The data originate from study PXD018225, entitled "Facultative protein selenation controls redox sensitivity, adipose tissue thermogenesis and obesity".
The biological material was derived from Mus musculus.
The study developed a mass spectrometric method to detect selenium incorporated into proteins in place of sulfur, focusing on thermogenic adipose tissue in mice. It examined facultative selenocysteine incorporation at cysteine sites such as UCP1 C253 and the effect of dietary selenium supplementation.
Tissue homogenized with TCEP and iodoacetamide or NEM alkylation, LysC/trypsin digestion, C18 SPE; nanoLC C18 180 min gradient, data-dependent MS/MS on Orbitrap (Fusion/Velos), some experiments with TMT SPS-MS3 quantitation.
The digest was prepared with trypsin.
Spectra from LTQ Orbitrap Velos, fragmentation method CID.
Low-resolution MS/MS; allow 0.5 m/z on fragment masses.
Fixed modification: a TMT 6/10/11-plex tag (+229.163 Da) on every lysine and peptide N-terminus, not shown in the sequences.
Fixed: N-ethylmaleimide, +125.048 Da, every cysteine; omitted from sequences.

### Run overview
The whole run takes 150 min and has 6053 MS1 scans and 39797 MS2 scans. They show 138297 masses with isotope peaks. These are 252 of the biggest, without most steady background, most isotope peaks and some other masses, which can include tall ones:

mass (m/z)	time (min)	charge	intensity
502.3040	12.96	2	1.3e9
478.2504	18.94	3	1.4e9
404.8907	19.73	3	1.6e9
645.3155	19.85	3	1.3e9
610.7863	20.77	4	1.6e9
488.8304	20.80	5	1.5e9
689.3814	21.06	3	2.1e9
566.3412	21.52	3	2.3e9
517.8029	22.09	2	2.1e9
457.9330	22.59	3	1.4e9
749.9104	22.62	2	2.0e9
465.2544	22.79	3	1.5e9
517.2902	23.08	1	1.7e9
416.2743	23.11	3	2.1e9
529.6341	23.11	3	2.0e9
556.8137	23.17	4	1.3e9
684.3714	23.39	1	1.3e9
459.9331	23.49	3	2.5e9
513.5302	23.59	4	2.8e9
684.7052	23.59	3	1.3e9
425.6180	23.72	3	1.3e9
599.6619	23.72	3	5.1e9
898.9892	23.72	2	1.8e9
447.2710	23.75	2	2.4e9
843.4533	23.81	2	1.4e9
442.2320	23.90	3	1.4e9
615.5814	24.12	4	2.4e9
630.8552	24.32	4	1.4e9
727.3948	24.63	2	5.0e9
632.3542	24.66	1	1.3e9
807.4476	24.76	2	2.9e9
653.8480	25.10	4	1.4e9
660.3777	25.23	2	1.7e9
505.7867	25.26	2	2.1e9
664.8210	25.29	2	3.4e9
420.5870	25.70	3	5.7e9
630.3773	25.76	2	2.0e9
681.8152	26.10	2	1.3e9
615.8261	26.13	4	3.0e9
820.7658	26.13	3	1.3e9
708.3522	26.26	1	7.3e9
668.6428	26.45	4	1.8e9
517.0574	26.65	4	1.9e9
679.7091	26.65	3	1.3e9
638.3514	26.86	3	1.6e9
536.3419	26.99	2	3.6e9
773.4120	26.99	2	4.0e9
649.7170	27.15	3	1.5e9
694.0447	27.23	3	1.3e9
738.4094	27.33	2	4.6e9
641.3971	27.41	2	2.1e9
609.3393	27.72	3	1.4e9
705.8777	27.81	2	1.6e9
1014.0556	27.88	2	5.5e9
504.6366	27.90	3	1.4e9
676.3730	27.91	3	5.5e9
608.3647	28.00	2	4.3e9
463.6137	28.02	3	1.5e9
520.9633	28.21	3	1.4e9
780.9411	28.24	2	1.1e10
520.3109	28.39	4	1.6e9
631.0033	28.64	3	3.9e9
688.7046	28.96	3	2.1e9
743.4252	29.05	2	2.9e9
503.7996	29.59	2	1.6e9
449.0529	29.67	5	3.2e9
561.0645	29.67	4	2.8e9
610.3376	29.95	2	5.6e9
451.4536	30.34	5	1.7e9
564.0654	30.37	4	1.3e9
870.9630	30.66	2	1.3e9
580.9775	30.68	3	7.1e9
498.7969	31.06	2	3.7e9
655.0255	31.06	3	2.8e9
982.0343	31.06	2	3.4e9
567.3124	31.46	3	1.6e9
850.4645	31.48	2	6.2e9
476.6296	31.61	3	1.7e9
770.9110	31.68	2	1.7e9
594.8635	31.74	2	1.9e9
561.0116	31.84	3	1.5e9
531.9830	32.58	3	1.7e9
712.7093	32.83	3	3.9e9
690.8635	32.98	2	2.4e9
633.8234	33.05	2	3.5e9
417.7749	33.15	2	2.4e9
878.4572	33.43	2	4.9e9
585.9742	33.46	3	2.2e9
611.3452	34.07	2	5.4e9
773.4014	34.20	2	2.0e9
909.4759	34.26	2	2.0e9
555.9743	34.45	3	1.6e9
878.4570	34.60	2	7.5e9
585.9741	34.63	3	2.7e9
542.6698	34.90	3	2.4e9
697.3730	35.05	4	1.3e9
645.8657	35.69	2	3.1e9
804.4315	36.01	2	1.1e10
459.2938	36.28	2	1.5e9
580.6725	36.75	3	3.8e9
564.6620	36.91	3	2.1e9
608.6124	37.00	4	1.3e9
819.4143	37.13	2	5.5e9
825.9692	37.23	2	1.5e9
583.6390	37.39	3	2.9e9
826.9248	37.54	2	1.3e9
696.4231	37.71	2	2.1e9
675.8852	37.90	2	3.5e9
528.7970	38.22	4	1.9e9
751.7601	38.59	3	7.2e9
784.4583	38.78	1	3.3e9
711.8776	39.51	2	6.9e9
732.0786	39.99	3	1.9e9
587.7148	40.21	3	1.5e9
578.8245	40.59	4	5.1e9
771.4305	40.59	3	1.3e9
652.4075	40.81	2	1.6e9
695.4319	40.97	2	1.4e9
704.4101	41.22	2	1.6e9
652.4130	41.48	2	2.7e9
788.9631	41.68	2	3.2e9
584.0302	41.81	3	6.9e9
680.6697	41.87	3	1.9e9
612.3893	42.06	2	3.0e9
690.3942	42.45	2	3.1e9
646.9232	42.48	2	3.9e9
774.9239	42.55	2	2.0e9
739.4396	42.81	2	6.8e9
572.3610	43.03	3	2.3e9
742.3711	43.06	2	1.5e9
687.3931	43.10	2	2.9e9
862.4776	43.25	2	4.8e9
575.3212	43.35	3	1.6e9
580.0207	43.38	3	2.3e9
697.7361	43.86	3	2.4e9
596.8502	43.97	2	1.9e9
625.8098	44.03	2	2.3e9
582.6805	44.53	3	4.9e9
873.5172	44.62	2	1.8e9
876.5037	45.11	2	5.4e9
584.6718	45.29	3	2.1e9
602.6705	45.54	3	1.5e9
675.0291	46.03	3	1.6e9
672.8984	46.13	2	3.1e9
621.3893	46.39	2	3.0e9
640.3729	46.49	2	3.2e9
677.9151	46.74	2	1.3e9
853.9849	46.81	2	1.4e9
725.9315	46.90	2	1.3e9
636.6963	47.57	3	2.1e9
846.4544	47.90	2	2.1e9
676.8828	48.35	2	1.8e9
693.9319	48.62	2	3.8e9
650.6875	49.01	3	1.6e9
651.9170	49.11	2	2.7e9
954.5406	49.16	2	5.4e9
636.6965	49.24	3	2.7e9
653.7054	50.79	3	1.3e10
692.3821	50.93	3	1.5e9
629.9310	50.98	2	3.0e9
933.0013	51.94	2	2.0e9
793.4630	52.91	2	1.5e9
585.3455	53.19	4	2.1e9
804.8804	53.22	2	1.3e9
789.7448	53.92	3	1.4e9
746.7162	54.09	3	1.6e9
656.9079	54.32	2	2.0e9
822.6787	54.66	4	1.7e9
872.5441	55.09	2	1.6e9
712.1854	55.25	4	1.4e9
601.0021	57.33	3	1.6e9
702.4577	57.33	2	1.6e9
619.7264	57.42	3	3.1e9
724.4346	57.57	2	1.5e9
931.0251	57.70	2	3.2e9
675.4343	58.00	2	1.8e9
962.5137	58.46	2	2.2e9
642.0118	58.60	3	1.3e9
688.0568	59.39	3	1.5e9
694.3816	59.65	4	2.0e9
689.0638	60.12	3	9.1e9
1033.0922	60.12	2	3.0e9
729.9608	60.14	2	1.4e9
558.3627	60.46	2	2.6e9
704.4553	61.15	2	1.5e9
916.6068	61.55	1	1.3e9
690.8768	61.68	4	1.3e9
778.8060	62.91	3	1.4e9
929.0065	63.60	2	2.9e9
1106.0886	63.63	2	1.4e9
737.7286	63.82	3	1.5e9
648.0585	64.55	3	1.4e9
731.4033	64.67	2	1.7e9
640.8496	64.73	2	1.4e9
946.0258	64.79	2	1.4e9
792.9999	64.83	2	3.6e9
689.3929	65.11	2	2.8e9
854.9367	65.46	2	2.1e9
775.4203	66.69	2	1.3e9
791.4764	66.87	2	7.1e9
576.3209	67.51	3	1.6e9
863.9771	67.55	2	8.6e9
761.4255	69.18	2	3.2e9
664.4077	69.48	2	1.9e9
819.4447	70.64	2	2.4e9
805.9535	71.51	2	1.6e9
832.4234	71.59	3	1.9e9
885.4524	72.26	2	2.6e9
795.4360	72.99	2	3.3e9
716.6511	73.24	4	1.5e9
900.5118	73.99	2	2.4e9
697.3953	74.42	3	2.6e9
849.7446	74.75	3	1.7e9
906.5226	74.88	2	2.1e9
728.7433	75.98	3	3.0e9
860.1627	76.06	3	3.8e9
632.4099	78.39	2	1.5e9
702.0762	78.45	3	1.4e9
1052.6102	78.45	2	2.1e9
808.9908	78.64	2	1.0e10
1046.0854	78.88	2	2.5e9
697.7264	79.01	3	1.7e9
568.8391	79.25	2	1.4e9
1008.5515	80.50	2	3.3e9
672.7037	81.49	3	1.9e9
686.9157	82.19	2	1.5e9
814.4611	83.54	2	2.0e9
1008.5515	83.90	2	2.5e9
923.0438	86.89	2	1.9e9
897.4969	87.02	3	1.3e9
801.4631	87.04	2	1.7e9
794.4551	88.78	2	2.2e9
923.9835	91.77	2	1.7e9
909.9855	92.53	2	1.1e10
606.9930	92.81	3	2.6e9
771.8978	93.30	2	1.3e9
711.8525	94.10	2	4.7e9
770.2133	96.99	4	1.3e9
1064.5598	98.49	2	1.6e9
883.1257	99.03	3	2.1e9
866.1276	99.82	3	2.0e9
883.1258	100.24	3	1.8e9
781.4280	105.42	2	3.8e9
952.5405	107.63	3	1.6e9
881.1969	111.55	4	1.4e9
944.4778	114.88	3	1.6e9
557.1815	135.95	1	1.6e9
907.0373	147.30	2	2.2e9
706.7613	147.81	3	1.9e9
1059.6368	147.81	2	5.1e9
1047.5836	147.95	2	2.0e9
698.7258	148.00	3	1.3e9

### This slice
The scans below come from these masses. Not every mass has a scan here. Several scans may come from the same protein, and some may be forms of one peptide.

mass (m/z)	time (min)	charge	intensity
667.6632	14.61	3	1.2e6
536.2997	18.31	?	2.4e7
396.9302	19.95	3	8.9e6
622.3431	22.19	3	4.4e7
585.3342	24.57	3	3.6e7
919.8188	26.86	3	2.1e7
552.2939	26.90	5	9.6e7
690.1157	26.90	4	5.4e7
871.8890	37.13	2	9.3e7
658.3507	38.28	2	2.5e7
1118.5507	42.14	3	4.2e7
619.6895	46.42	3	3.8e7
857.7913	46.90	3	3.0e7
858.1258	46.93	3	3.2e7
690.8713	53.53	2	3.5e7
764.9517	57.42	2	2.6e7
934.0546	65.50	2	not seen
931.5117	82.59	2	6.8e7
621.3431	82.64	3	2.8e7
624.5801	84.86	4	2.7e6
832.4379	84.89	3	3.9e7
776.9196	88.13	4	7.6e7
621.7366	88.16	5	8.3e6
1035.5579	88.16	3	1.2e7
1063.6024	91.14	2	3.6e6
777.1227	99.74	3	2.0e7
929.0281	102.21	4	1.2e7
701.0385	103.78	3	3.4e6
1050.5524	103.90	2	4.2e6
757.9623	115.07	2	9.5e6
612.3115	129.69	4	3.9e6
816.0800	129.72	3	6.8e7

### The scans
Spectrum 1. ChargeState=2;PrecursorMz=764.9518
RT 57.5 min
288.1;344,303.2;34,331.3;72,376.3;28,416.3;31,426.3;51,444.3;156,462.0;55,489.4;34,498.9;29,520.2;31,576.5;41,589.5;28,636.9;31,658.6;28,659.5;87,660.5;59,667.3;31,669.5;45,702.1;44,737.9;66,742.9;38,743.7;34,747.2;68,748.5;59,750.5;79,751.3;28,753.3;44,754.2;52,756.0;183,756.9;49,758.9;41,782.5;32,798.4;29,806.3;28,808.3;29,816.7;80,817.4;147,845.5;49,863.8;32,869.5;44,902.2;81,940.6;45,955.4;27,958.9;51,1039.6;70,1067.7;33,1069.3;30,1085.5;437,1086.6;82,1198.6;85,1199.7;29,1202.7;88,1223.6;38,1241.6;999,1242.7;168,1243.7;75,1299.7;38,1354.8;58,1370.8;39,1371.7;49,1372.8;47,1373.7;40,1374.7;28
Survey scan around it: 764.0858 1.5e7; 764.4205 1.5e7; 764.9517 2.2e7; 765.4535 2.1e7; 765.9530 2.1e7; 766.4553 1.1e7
Call: TLPQLSAVSDIR
Probability: 0.99
Other candidates: none found
From: D-glutamate cyclase, mitochondrial (Dglucy, Q8BH86)
Assigned peaks:
y2: 288.1
a1: 303.2
b1: 331.3
a2: 416.3
b2-H2O: 426.3
b2: 444.3
y5: 589.5
b4: 669.5
precursor-H2O 2+: 756.0
b5: 782.5
b6: 869.5
b7: 940.6
b8: 1039.6
y10-H2O: 1067.7
y10: 1085.5
y10 isotope: 1086.6
y11: 1198.6
y11 isotope: 1199.7
b10-H2O: 1223.6
b10: 1241.6
b10 isotope: 1242.7
b11: 1354.8

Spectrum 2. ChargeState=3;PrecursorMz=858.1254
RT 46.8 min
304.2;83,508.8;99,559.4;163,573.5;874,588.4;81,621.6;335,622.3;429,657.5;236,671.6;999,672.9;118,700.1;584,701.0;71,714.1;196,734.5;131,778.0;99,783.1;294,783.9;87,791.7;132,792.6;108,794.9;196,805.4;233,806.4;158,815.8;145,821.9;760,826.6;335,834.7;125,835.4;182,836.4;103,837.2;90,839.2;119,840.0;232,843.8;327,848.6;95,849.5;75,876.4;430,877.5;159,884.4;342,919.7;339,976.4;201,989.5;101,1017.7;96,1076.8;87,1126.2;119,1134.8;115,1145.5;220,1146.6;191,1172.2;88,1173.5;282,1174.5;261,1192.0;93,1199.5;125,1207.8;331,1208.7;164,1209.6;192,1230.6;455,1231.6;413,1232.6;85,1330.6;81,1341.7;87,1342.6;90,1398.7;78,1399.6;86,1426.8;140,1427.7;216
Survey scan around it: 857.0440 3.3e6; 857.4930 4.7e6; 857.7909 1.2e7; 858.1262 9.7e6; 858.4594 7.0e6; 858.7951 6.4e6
Call: KCSNEPVGPSIAALTSEER via the M+1 peak
Probability: 0.95
Other candidates: none found
From: Peroxisomal carnitine O-octanoyltransferase (Crot, Q9DC50)
Assigned peaks:
y2: 304.2
b4 2+: 508.8
a1: 559.4
b5 2+: 573.5
b6 2+: 622.3
b7 2+: 671.6
b8 2+: 700.1
y14 2+: 714.1
y6: 734.5
b10-H2O 2+: 783.1
b10 2+: 791.7
y7: 805.4
y16 2+: 835.4
b11 2+: 848.6
y8: 876.4
y8 isotope: 877.5
b12 2+: 884.4
b13 2+: 919.7
b14 2+: 976.4
y9: 989.5
b15-H2O 2+: 1017.7
b17 2+: 1134.8
b5: 1145.5
b5 isotope: 1146.6
y11: 1173.5
y11 isotope: 1174.5
b18 2+: 1199.5
y12: 1230.6
y12 isotope: 1231.6
b7: 1341.7
b7 isotope: 1342.6
b8: 1398.7
y14: 1426.8

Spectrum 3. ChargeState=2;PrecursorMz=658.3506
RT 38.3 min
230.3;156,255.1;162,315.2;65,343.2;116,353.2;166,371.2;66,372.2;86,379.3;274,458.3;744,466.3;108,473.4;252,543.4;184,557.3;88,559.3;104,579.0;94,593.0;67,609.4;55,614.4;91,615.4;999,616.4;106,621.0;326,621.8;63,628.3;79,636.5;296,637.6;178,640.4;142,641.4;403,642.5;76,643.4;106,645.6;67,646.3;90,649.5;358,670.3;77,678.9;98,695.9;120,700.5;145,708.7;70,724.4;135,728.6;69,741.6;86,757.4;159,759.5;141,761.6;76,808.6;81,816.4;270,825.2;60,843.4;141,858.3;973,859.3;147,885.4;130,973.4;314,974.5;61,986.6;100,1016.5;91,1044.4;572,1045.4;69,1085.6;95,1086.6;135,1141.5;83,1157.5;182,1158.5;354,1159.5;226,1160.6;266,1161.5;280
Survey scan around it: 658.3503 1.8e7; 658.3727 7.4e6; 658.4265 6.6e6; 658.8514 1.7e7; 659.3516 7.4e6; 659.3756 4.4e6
Call: LDTSLGCPR
Probability: 0.99
Other candidates: none found
From: Methionine-R-sulfoxide reductase B2, mitochondrial (Msrb2, Q78J03)
Assigned peaks:
y2-NH3: 255.1
a1: 315.2
b1: 343.2
y6 2+: 379.3
b2: 458.3
y4: 557.3
b3: 559.3
b4-H2O: 628.3
b4: 646.3
precursor-H2O 2+: 649.5
y5: 670.3
y6: 757.4
b5: 759.5
b6: 816.4
y7: 858.3
y7 isotope: 859.3
y8: 973.4
y8 isotope: 974.5
a7: 1016.5
b7: 1044.4
b7 isotope: 1045.4
b8: 1141.5

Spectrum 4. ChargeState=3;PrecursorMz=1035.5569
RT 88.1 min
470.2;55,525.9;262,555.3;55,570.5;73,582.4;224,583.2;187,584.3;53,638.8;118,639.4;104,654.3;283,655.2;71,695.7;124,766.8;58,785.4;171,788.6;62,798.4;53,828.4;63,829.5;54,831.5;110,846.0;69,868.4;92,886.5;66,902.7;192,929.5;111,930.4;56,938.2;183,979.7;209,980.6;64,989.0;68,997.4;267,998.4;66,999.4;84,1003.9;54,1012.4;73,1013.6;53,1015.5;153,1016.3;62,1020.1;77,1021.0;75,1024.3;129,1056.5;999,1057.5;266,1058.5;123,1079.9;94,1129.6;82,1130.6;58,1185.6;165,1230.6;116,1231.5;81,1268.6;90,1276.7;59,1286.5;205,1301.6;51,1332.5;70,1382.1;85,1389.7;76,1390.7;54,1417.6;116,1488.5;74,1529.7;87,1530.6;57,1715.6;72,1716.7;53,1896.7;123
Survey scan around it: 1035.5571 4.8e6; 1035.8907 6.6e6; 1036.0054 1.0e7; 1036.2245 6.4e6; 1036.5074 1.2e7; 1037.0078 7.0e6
Call: IVGAPMHDLLLWNNATVTTCHSK
Probability: 0.99
Other candidates: none found
From: C-1-tetrahydrofolate synthase, cytoplasmic (Mthfd1, Q922D8)
Assigned peaks:
b8 2+: 525.9
b4: 570.5
b9 2+ or y3-H2O: 582.4
b10 2+: 638.8
b11 2+: 695.7
b12 2+: 788.6
b6: 798.4
y4: 828.4
b14 2+: 902.7
y5: 929.5
y5 isotope: 930.4
b15 2+: 938.2
b16-H2O 2+: 979.7
y6-H2O: 1012.4
b18-H2O 2+: 1079.9
y7: 1129.6
y7 isotope: 1130.6
y8: 1230.6
y8 isotope: 1231.5
y19 2+: 1268.6
b10: 1276.7
y9: 1301.6
y21 2+: 1332.5
y22 2+: 1382.1
b11: 1389.7
b11 isotope: 1390.7
y11: 1529.7
y11 isotope: 1530.6

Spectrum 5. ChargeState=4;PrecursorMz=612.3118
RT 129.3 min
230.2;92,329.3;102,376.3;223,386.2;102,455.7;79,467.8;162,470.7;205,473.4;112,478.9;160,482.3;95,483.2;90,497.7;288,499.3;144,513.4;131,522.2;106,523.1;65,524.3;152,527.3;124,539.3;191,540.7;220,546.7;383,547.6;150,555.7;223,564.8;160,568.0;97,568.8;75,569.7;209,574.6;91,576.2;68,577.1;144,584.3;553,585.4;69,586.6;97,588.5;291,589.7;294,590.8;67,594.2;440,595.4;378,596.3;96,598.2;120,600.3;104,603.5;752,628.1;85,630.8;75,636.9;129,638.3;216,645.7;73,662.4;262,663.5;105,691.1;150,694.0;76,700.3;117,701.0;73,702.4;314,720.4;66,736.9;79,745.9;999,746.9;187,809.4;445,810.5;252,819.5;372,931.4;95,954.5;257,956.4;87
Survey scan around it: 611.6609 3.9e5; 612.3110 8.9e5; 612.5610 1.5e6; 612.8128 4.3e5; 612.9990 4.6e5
Call: AFVDFFSQCLHEEYK
Probability: 0.99
Other candidates: none found
From: Very-long-chain 3-oxoacyl-CoA reductase (Hsd17b12, O70503)
Assigned peaks:
y1: 376.3
b7-H2O 2+: 513.4
b7 2+ or y2-NH3: 522.2
y6 2+: 524.3
y2: 539.3
y10 3+: 546.7
b8 2+: 586.6
y7 2+: 638.3
b4: 662.4
b4 isotope: 663.5
b9 2+: 700.3
y8 2+: 702.4
y9-H2O 2+: 736.9
y9 2+: 745.9
b5: 809.4
b5 isotope: 810.5
y10 2+: 819.5
b13 2+: 954.5
b6: 956.4

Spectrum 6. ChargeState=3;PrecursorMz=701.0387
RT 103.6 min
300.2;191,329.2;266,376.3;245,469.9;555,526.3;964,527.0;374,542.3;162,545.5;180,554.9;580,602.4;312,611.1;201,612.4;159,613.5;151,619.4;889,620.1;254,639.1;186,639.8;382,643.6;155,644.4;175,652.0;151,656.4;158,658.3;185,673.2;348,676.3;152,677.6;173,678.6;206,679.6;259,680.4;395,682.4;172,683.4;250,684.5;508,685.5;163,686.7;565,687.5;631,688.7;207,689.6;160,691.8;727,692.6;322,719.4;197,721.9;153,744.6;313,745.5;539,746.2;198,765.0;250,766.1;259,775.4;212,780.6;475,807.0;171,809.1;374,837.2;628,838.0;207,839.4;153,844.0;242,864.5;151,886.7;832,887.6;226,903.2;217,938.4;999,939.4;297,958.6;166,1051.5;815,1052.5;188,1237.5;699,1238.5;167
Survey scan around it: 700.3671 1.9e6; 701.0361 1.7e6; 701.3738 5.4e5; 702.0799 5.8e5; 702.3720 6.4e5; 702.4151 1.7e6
Call: AFQVWCVGNEALVGPR via the M+1 peak
Probability: 0.60
Other candidates: other (confidence 0.40)
From: Very-long-chain 3-oxoacyl-CoA reductase (Hsd17b12, O70503), if the peptide is right
Assigned peaks:
y3: 329.2
y6: 612.4
b4-NH3: 658.3
b9 2+: 680.4
b11 2+: 780.6
b12 2+: 837.2
b13 2+: 886.7

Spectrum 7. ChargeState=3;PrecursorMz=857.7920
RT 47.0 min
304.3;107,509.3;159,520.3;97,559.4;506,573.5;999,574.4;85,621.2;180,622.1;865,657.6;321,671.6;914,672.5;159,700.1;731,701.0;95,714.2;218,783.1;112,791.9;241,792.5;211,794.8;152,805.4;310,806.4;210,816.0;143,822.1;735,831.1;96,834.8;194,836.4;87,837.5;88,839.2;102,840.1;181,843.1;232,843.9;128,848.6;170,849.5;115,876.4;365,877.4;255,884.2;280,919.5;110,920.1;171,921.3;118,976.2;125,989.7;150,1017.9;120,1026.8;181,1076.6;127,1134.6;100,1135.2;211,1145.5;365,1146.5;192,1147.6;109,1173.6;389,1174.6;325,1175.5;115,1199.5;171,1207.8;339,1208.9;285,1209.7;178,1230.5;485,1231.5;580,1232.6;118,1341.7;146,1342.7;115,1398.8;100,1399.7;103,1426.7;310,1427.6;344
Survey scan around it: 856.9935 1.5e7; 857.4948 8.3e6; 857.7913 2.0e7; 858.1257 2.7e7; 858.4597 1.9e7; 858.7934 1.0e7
Call: KCSNEPVGPSIAALTSEER
Probability: 0.99
Other candidates: none found
From: Peroxisomal carnitine O-octanoyltransferase (Crot, Q9DC50)
Assigned peaks:
y2: 304.3
b4 2+: 509.3
y4: 520.3
a1: 559.4
b5 2+: 573.5
y5: 621.2
b6 2+: 622.1
b7 2+: 671.6
b8 2+: 700.1
y14 2+: 714.2
b10 2+: 791.9
y7: 805.4
b11 2+: 848.6
y8: 876.4
y8 isotope: 877.4
b12 2+: 884.2
b13 2+: 919.5
b14 2+: 976.2
b15 2+: 1026.8
y10: 1076.6
b17 2+: 1134.6
b5: 1145.5
b5 isotope: 1146.5
y11: 1173.6
y11 isotope: 1174.6
b18 2+: 1199.5
y12: 1230.5
b7: 1341.7
b7 isotope: 1342.7
b8: 1398.8
b8 isotope: 1399.7
y14: 1426.7
y14 isotope: 1427.6

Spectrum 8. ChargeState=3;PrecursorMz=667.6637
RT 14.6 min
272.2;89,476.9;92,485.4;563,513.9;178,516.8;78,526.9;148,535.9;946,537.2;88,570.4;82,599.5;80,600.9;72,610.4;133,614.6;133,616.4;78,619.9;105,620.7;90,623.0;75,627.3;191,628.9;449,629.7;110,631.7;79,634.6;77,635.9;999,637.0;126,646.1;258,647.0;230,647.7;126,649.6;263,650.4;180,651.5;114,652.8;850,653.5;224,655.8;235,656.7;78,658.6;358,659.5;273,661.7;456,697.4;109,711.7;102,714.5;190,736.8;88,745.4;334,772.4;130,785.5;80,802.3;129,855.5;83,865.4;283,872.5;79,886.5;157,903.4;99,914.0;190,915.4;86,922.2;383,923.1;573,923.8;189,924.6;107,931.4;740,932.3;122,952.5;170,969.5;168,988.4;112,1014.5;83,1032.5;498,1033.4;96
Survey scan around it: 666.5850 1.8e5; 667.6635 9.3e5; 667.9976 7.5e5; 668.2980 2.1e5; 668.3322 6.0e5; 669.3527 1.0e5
Call: CASEGETPSASGAARPR
Probability: 0.99
Other candidates: none found
From: Beta-1,3-galactosyltransferase 6 (B3galt6, Q91Z92)
Assigned peaks:
y2: 272.2
y10 2+: 485.4
b7 2+: 516.8
y11 2+: 535.9
y5: 570.4
y6-NH3: 610.4
b3: 616.4
y6: 627.3
y13 2+: 628.9
precursor-H2O 3+: 661.7
y7-NH3: 697.4
y7: 714.5
y15 2+: 736.8
b4: 745.4
y16 2+: 772.4
y8: 785.5
b5: 802.3
y9-NH3: 855.5
b15 2+: 865.4
y9: 872.5
a6: 903.4
b16 2+: 914.0
b6: 931.4
b6 isotope: 932.3
y10-NH3: 952.5
y10: 969.5
b7-H2O: 1014.5
b7: 1032.5
b7 isotope: 1033.4

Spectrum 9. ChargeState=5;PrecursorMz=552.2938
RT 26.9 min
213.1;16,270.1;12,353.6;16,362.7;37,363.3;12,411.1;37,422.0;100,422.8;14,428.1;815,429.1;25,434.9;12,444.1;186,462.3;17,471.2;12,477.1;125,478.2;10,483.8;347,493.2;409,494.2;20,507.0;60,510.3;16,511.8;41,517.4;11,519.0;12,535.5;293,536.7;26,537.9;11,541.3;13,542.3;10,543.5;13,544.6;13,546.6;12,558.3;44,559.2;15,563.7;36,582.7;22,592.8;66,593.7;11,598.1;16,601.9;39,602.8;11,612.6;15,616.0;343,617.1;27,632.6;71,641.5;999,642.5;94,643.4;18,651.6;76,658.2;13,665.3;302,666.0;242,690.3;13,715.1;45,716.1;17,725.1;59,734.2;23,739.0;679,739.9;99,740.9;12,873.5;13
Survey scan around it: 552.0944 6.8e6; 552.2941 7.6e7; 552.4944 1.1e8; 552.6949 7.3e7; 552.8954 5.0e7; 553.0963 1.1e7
Call: QCEAHLGHVFPDGPKPTGQR
Probability: 0.99
Other candidates: none found
From: Methionine-R-sulfoxide reductase B2, mitochondrial (Msrb2, Q78J03)
Assigned peaks:
y10-H2O 3+: 422.0
y10 3+: 428.1
y4-NH3 or b9 3+: 444.1
y11 3+: 477.1
b10 3+: 493.2
y7 2+: 507.0
y8 2+: 535.5
y9 2+: 592.8
b8 2+: 616.0
y10 2+: 641.5
b9 2+: 665.3
b10 2+: 739.0

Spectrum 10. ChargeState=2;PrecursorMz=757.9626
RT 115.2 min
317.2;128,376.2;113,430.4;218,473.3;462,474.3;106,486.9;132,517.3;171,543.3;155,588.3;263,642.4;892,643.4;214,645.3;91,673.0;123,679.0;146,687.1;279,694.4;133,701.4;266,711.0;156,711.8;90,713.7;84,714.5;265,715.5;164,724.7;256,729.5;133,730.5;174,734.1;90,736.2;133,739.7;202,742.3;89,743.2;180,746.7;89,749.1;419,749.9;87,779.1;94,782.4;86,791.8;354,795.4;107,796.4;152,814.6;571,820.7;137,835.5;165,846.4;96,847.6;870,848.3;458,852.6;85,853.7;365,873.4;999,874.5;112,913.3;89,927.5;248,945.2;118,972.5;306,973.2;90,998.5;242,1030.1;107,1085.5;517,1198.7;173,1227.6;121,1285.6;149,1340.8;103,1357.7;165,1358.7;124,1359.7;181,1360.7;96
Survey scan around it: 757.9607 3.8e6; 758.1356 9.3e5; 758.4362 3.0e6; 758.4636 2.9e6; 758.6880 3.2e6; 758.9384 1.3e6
Call: SLSALGDVIAALR
Probability: 0.99
Other candidates: none found
From: Kinesin-like protein KIFC3 (Kifc3, O35231)
Assigned peaks:
b1: 317.2
y4 or b2: 430.4
b3: 517.3
y5: 543.3
b4: 588.3
y6: 642.4
y6 isotope: 643.4
b5: 701.4
precursor-H2O 2+: 749.1
y8-H2O: 796.4
y8: 814.6
b7: 873.4
b7 isotope: 874.5
y9: 927.5
b8: 972.5
y10: 998.5
y11: 1085.5
y12: 1198.7
b11: 1227.6
b12: 1340.8

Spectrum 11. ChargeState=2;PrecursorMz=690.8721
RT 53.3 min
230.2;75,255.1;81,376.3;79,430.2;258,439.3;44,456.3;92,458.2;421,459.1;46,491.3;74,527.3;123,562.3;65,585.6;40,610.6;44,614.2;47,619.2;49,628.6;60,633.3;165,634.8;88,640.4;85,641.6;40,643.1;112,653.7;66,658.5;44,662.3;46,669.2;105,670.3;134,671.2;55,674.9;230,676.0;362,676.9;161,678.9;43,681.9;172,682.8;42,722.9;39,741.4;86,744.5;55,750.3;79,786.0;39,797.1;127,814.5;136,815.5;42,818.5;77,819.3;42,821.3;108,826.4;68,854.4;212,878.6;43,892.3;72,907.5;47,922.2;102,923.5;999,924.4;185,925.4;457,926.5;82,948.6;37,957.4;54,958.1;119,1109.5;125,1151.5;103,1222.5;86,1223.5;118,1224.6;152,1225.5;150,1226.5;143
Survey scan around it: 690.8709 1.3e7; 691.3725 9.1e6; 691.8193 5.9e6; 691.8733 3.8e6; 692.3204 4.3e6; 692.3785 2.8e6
Call: CPWLAPSPR
Probability: 0.99
Other candidates: none found
From: Inactive hydroxysteroid dehydrogenase-like protein 1 (Hsdl1, Q8BTX9)
Assigned peaks:
y2-NH3 or y5-H2O 2+: 255.1
a1: 430.2
y4: 456.3
b1: 458.2
b1 isotope: 459.1
y5: 527.3
y6: 640.4
y6 isotope: 641.6
precursor-H2O 2+: 681.9
b3: 741.4
b4: 854.4
b5-H2O: 907.5
y8: 923.5
y8 isotope: 924.4
b5: 925.4
b5 isotope: 926.5
b7: 1109.5

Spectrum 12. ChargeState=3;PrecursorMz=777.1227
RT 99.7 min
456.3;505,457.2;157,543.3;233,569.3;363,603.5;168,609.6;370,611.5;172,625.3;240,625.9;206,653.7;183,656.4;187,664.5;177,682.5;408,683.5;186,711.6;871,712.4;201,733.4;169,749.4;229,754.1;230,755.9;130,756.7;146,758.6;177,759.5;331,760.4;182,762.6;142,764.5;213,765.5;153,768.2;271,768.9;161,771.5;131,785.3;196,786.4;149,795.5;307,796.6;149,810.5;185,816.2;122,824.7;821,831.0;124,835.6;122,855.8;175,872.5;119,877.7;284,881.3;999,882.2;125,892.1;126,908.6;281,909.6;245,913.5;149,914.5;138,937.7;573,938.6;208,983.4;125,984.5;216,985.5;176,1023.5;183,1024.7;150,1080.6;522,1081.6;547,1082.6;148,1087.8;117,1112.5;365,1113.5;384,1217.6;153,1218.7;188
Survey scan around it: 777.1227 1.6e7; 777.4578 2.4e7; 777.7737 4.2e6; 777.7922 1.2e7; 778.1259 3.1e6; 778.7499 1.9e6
Call: ALELEQAQHGDLLLLPALR
Probability: 0.99
Other candidates: none found
From: Beta-1,3-galactosyltransferase 6 (B3galt6, Q91Z92)
Assigned peaks:
y4: 456.3
y4 isotope: 457.2
b3: 543.3
y5: 569.3
y11 2+: 609.6
b9 2+: 625.3
b10 2+: 653.7
b4: 656.4
y6: 682.5
y6 isotope: 683.5
b11 2+: 711.6
b12 2+: 768.2
b5: 785.3
y7: 795.5
y7 isotope: 796.6
b13 2+: 824.7
b14 2+: 881.3
y8: 908.6
b6: 913.5
b15 2+: 937.7
b7: 984.5
y9: 1023.5
y9 isotope: 1024.7
y10: 1080.6
b8: 1112.5
y11: 1217.6

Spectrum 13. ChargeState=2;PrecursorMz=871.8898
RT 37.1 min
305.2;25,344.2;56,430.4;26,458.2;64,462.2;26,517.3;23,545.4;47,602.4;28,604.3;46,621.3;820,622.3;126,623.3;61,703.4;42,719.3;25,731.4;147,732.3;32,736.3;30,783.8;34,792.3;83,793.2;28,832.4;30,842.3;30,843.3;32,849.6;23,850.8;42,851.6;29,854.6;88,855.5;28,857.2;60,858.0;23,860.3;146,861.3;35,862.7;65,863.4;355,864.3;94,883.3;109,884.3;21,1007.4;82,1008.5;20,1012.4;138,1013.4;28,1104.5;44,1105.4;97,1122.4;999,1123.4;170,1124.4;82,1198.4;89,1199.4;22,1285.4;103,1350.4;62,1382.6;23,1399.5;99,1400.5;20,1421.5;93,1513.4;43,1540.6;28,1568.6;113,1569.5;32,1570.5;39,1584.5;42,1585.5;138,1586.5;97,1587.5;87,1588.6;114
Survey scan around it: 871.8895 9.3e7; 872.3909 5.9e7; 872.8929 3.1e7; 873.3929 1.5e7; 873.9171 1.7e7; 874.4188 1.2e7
Call: NNSGEEFDCAFR
Probability: 0.99
Other candidates: none found
From: RNA cytosine C(5)-methyltransferase NSUN2 (Nsun2, Q1HFZ0)
Assigned peaks:
b1: 344.2
b2: 458.2
a3: 517.3
b3: 545.4
b4: 602.4
y4-NH3: 604.3
y4: 621.3
y4 isotope: 622.3
a5: 703.4
y5-NH3: 719.3
b5: 731.4
b5 isotope: 732.3
y5: 736.3
a6: 832.4
b6-H2O: 842.3
b6-NH3: 843.3
b6: 860.3
b6 isotope: 861.3
precursor-H2O 2+: 863.4
y6: 883.3
y6 isotope: 884.3
b7: 1007.4
b7 isotope: 1008.5
y7: 1012.4
y7 isotope: 1013.4
b8-H2O: 1104.5
b8-NH3: 1105.4
b8: 1122.4
y9: 1198.4
y9 isotope: 1199.4
y10: 1285.4
b9: 1350.4
y11-NH3: 1382.6
y11: 1399.5
y11 isotope: 1400.5
b10: 1421.5
a11: 1540.6
b11: 1568.6
b11 isotope: 1569.5

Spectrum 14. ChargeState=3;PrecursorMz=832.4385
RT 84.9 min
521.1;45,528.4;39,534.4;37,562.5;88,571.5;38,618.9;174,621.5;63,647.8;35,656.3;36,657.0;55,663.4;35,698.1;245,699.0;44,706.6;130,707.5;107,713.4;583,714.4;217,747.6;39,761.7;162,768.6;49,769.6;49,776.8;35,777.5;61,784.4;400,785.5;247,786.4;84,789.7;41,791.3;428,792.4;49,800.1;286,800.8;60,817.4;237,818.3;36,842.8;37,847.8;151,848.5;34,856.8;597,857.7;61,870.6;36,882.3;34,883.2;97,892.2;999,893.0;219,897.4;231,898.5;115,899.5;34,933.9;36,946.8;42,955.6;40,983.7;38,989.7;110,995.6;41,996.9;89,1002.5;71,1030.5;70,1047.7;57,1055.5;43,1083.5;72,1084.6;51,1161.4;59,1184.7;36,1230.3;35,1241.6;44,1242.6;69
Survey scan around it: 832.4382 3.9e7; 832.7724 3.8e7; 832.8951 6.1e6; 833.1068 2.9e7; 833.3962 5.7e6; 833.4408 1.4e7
Call: AWHSEDVSLGTWLAPVDVQR
Probability: 0.99
Other candidates: none found
From: Beta-1,3-galactosyltransferase 6 (B3galt6, Q91Z92)
Assigned peaks:
y11 2+: 621.5
b10 2+: 656.3
b11 2+: 706.6
y6: 713.4
y6 isotope: 714.4
y7: 784.4
y7 isotope: 785.5
b12 2+: 800.1
b13 2+: 856.8
b14-H2O 2+: 883.2
b14 2+: 892.2
y8: 897.4
y8 isotope: 898.5
b6: 955.6
b16 2+: 989.7
b17 2+: 1047.7
y9: 1083.5
y9 isotope: 1084.6
y10: 1184.7
y11: 1241.6

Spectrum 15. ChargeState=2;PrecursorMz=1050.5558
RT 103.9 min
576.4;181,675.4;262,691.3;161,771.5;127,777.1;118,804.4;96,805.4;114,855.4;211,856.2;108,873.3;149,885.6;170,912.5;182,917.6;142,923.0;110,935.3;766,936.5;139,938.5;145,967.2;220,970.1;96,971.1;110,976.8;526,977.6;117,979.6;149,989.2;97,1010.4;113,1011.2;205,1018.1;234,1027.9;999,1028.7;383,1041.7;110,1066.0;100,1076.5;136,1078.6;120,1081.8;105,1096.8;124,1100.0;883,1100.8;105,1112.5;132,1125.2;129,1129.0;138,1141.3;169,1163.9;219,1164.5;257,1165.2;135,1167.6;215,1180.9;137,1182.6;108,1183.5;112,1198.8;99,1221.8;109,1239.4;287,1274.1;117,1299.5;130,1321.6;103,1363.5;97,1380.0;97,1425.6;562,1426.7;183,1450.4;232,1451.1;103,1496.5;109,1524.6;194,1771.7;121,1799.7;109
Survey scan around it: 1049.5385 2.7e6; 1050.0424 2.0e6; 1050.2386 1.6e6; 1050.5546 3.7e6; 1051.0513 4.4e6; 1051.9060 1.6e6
Call: AFQVWCVGNEALVGPR
Probability: 0.99
Other candidates: none found
From: Very-long-chain 3-oxoacyl-CoA reductase (Hsd17b12, O70503)
Assigned peaks:
b3: 576.4
b4: 675.4
y8: 855.4
y8 isotope: 856.2
y9: 912.5
precursor-H2O 2+: 1041.7
y11: 1239.4
y12: 1425.6
y12 isotope: 1426.7
y13: 1524.6
b13: 1771.7
y15: 1799.7

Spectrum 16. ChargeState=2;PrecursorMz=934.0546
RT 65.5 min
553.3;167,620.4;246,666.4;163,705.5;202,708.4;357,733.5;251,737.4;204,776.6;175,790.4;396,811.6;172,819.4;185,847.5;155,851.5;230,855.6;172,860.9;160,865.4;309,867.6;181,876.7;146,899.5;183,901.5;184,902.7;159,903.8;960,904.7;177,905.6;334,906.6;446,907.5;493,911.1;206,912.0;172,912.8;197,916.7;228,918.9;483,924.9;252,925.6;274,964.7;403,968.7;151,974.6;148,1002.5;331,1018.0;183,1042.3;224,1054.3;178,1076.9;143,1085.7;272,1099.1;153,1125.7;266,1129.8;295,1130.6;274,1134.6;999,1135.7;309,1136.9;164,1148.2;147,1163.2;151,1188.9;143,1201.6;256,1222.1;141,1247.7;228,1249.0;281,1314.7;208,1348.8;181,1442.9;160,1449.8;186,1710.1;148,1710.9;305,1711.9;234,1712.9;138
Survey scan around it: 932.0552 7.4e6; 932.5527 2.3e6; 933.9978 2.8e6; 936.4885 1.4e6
Call: STTTIGLVQALGAHLR
Probability: 0.99
Other candidates: none found
From: C-1-tetrahydrofolate synthase, cytoplasmic (Mthfd1, Q922D8)
Assigned peaks:
y5: 553.3
b4: 620.4
y6: 666.4
a5: 705.5
b5: 733.5
y7: 737.4
b6: 790.4
y8: 865.4
b7: 903.8
b7 isotope: 904.7
precursor-H2O 2+: 924.9
y9: 964.7
b8: 1002.5
y11: 1134.6
y11 isotope: 1135.7
b10: 1201.6
y12: 1247.7
b11: 1314.7
y13: 1348.8
b13: 1442.9
y14: 1449.8

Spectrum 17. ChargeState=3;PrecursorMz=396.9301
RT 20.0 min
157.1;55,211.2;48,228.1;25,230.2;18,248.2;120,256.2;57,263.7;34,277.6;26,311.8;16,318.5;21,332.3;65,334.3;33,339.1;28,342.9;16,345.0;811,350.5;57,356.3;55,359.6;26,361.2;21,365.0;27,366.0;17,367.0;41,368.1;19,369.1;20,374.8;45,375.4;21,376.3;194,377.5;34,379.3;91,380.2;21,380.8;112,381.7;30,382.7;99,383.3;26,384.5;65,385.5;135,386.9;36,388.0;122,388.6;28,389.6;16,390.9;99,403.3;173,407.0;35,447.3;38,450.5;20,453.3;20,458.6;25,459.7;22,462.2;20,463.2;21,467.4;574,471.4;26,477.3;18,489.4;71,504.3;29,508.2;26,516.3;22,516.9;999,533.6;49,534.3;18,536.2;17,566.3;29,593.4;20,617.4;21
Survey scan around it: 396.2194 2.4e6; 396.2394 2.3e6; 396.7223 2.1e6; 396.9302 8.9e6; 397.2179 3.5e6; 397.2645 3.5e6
Call: no peptide assigned

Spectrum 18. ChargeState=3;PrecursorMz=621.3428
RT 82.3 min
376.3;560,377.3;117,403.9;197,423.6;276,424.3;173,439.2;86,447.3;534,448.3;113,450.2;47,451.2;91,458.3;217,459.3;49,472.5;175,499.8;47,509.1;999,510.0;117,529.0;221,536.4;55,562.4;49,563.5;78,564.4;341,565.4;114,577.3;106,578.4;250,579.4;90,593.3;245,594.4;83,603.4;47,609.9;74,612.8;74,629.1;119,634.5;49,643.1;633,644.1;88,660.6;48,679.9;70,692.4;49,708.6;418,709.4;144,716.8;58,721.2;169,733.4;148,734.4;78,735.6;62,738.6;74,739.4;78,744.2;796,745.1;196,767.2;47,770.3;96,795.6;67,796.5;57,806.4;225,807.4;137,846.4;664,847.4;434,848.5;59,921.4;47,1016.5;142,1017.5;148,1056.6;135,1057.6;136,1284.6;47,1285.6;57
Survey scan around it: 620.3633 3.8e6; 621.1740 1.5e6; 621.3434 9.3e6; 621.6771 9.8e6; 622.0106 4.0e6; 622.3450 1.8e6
Call: QGFGNLPICMAK
Probability: 0.99
Other candidates: none found
From: C-1-tetrahydrofolate synthase, cytoplasmic (Mthfd1, Q922D8) (or a close relative)
Assigned peaks:
y1: 376.3
y1 isotope: 377.3
y4 2+: 403.9
b6 2+: 423.6
y2: 447.3
y2 isotope: 448.3
b7 2+: 472.5
y6-H2O 2+: 499.8
y6 2+: 509.1
b8 2+: 529.0
b3: 562.4
y3: 578.4
y3 isotope: 579.4
b9 2+: 643.1
b10 2+: 708.6
b5: 733.4
b5 isotope: 734.4
b11 2+: 744.2
y4: 806.4
y4 isotope: 807.4
b6: 846.4
b6 isotope: 847.4
y6: 1016.5
b8: 1056.6
b9: 1284.6

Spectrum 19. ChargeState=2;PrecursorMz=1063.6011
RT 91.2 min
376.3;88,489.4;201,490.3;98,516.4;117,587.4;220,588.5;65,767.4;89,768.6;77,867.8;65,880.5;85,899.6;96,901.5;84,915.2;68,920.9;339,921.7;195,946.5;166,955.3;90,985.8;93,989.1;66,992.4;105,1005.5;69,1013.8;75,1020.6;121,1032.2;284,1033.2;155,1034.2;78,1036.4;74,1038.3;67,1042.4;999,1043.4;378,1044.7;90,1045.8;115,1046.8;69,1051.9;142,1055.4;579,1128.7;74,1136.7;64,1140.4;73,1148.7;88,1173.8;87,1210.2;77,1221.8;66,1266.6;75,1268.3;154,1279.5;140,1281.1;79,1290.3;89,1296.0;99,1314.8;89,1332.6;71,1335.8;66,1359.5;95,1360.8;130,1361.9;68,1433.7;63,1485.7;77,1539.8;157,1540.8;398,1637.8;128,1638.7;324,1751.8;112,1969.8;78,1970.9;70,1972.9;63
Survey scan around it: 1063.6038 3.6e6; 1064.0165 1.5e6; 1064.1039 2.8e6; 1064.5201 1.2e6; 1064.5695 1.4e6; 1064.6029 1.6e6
Call: ASQAPSSFQLLYDLK
Probability: 0.80
Other candidates: other (confidence 0.20)
From: C-1-tetrahydrofolate synthase, cytoplasmic (Mthfd1, Q922D8), if the peptide is right
Assigned peaks:
y1: 376.3
y2: 489.4
b3: 516.4
b4: 587.4
b4 isotope: 588.5
y4: 767.4
y5: 880.5
b8: 1005.5
y11: 1539.8
b13: 1637.8

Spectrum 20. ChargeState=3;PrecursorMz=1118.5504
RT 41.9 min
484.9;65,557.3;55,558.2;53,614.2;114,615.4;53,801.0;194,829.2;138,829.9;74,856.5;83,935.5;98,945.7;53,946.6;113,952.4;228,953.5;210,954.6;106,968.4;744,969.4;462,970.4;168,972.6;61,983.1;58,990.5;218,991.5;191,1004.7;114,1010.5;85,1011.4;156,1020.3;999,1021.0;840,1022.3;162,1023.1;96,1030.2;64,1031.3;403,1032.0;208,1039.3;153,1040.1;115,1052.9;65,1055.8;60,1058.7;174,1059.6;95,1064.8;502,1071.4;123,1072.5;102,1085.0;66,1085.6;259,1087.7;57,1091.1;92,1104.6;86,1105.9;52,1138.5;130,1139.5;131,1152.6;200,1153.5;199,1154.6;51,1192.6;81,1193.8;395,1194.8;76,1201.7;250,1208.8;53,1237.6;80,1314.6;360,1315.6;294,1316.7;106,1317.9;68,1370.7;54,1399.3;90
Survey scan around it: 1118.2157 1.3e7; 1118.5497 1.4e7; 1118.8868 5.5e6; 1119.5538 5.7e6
Call: LLPEFDDSDYDDVPEEGPGAPASVMTK via the M+1 peak
Probability: 0.60
Other candidates: other (confidence 0.40)
From: Arf-GAP with Rho-GAP domain, ANK repeat and PH domain-containing protein 1 (Arap1, Q4LDD4), if the peptide is right
Assigned peaks:
b15 2+: 990.5
b23-H2O 2+: 1314.6

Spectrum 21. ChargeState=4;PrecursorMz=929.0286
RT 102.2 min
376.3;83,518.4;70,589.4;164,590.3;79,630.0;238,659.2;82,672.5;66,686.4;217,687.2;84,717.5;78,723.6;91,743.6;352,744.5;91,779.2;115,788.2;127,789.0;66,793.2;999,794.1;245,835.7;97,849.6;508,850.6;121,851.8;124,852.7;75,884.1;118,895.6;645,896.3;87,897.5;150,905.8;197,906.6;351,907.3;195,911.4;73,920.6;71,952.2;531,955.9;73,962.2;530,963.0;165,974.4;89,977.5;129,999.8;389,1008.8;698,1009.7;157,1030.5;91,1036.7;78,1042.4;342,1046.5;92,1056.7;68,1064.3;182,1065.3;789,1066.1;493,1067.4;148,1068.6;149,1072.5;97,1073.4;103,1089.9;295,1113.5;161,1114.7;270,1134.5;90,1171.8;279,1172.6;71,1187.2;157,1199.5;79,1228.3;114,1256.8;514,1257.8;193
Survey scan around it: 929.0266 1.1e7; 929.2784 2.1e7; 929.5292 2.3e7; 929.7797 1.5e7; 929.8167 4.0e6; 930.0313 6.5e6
Call: AYAEELASHGLNVILISQEEEKLQAAAK
Probability: 0.99
Other candidates: none found
From: Inactive hydroxysteroid dehydrogenase-like protein 1 (Hsdl1, Q8BTX9)
Assigned peaks:
y1: 376.3
y3: 518.4
y4: 589.4
y4 isotope: 590.3
b10 2+: 630.0
b11 2+: 686.4
y5: 717.5
y9 2+: 723.6
y16 3+ or b12 2+: 743.6
b5 or b13 2+: 793.2
b14 2+: 849.6
y12 2+: 895.6
b15 2+: 905.8
y13 2+: 952.2
b16 2+ or b22 3+: 962.2
y23 3+: 974.4
b7: 977.5
b23 3+ or y14-H2O 2+: 999.8
y14 2+: 1008.8
b24 3+: 1042.4
b8-H2O: 1046.5
b8: 1064.3
y15 2+: 1065.3
b27 3+: 1113.5
y16 2+: 1114.7
b19 2+: 1134.5
y17 2+: 1171.8
b20 2+: 1199.5
y18 2+: 1228.3
y19 2+: 1256.8

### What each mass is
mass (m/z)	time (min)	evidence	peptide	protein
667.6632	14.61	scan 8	CASEGETPSASGAARPR	B3galt6
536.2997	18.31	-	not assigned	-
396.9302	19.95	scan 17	not assigned	-
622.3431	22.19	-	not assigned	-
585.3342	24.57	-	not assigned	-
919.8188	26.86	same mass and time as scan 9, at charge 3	QCEAHLGHVFPDGPKPTGQR	Msrb2
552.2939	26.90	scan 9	QCEAHLGHVFPDGPKPTGQR	Msrb2
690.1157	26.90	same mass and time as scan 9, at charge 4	QCEAHLGHVFPDGPKPTGQR	Msrb2
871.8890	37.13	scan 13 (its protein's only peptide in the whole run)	NNSGEEFDCAFR	Nsun2 (rests on one peptide)
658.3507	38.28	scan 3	LDTSLGCPR	Msrb2
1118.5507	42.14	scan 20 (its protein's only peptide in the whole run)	LLPEFDDSDYDDVPEEGPGAPASVMTK via the M+1 peak (uncertain)	Arap1, if the peptide is right (rests on one peptide)
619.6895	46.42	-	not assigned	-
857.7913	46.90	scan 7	KCSNEPVGPSIAALTSEER	Crot
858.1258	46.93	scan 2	KCSNEPVGPSIAALTSEER via the M+1 peak	Crot
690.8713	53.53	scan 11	CPWLAPSPR	Hsdl1
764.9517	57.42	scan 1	TLPQLSAVSDIR	Dglucy
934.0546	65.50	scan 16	STTTIGLVQALGAHLR	Mthfd1
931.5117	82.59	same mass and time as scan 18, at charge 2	QGFGNLPICMAK	Mthfd1 (or a close relative)
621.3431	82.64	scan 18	QGFGNLPICMAK	Mthfd1 (or a close relative)
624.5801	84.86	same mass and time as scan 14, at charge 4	AWHSEDVSLGTWLAPVDVQR	B3galt6
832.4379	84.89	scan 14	AWHSEDVSLGTWLAPVDVQR	B3galt6
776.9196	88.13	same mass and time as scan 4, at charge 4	IVGAPMHDLLLWNNATVTTCHSK	Mthfd1
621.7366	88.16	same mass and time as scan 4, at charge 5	IVGAPMHDLLLWNNATVTTCHSK	Mthfd1
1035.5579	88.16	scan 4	IVGAPMHDLLLWNNATVTTCHSK	Mthfd1
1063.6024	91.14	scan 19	ASQAPSSFQLLYDLK (uncertain)	Mthfd1, if the peptide is right
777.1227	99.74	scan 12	ALELEQAQHGDLLLLPALR	B3galt6
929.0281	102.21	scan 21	AYAEELASHGLNVILISQEEEKLQAAAK	Hsdl1
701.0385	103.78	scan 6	AFQVWCVGNEALVGPR via the M+1 peak (uncertain)	Hsd17b12, if the peptide is right
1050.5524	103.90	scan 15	AFQVWCVGNEALVGPR	Hsd17b12
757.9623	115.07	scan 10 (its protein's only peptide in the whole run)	SLSALGDVIAALR	Kifc3 (rests on one peptide)
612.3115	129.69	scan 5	AFVDFFSQCLHEEYK	Hsd17b12
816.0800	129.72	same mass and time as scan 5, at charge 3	AFVDFFSQCLHEEYK	Hsd17b12

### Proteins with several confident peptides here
- Scans 3 and 9: 2 peptides of Methionine-R-sulfoxide reductase B2, mitochondrial (Msrb2, Q78J03). These scans cover residues 126-134 and 141-160 of its 175 residues.
- Scans 4, 16 and 18: 3 peptides of C-1-tetrahydrofolate synthase, cytoplasmic (Mthfd1, Q922D8). These scans cover residues 176-198, 387-402 and 855-866 of its 935 residues. 1 of the peptides could also come from a close relative. Scan 19 may belong here too.
- Scans 5 and 15: 2 peptides of Very-long-chain 3-oxoacyl-CoA reductase (Hsd17b12, O70503). These scans cover residues 33-48 and 207-221 of its 312 residues. Scan 6 may belong here too.
- Scans 8, 12 and 14: 3 peptides of Beta-1,3-galactosyltransferase 6 (B3galt6, Q91Z92). These scans cover residues 32-48, 104-122 and 233-252 of its 325 residues.
- Scans 11 and 21: 2 peptides of Inactive hydroxysteroid dehydrogenase-like protein 1 (Hsdl1, Q8BTX9). These scans cover residues 82-109 and 265-273 of its 330 residues.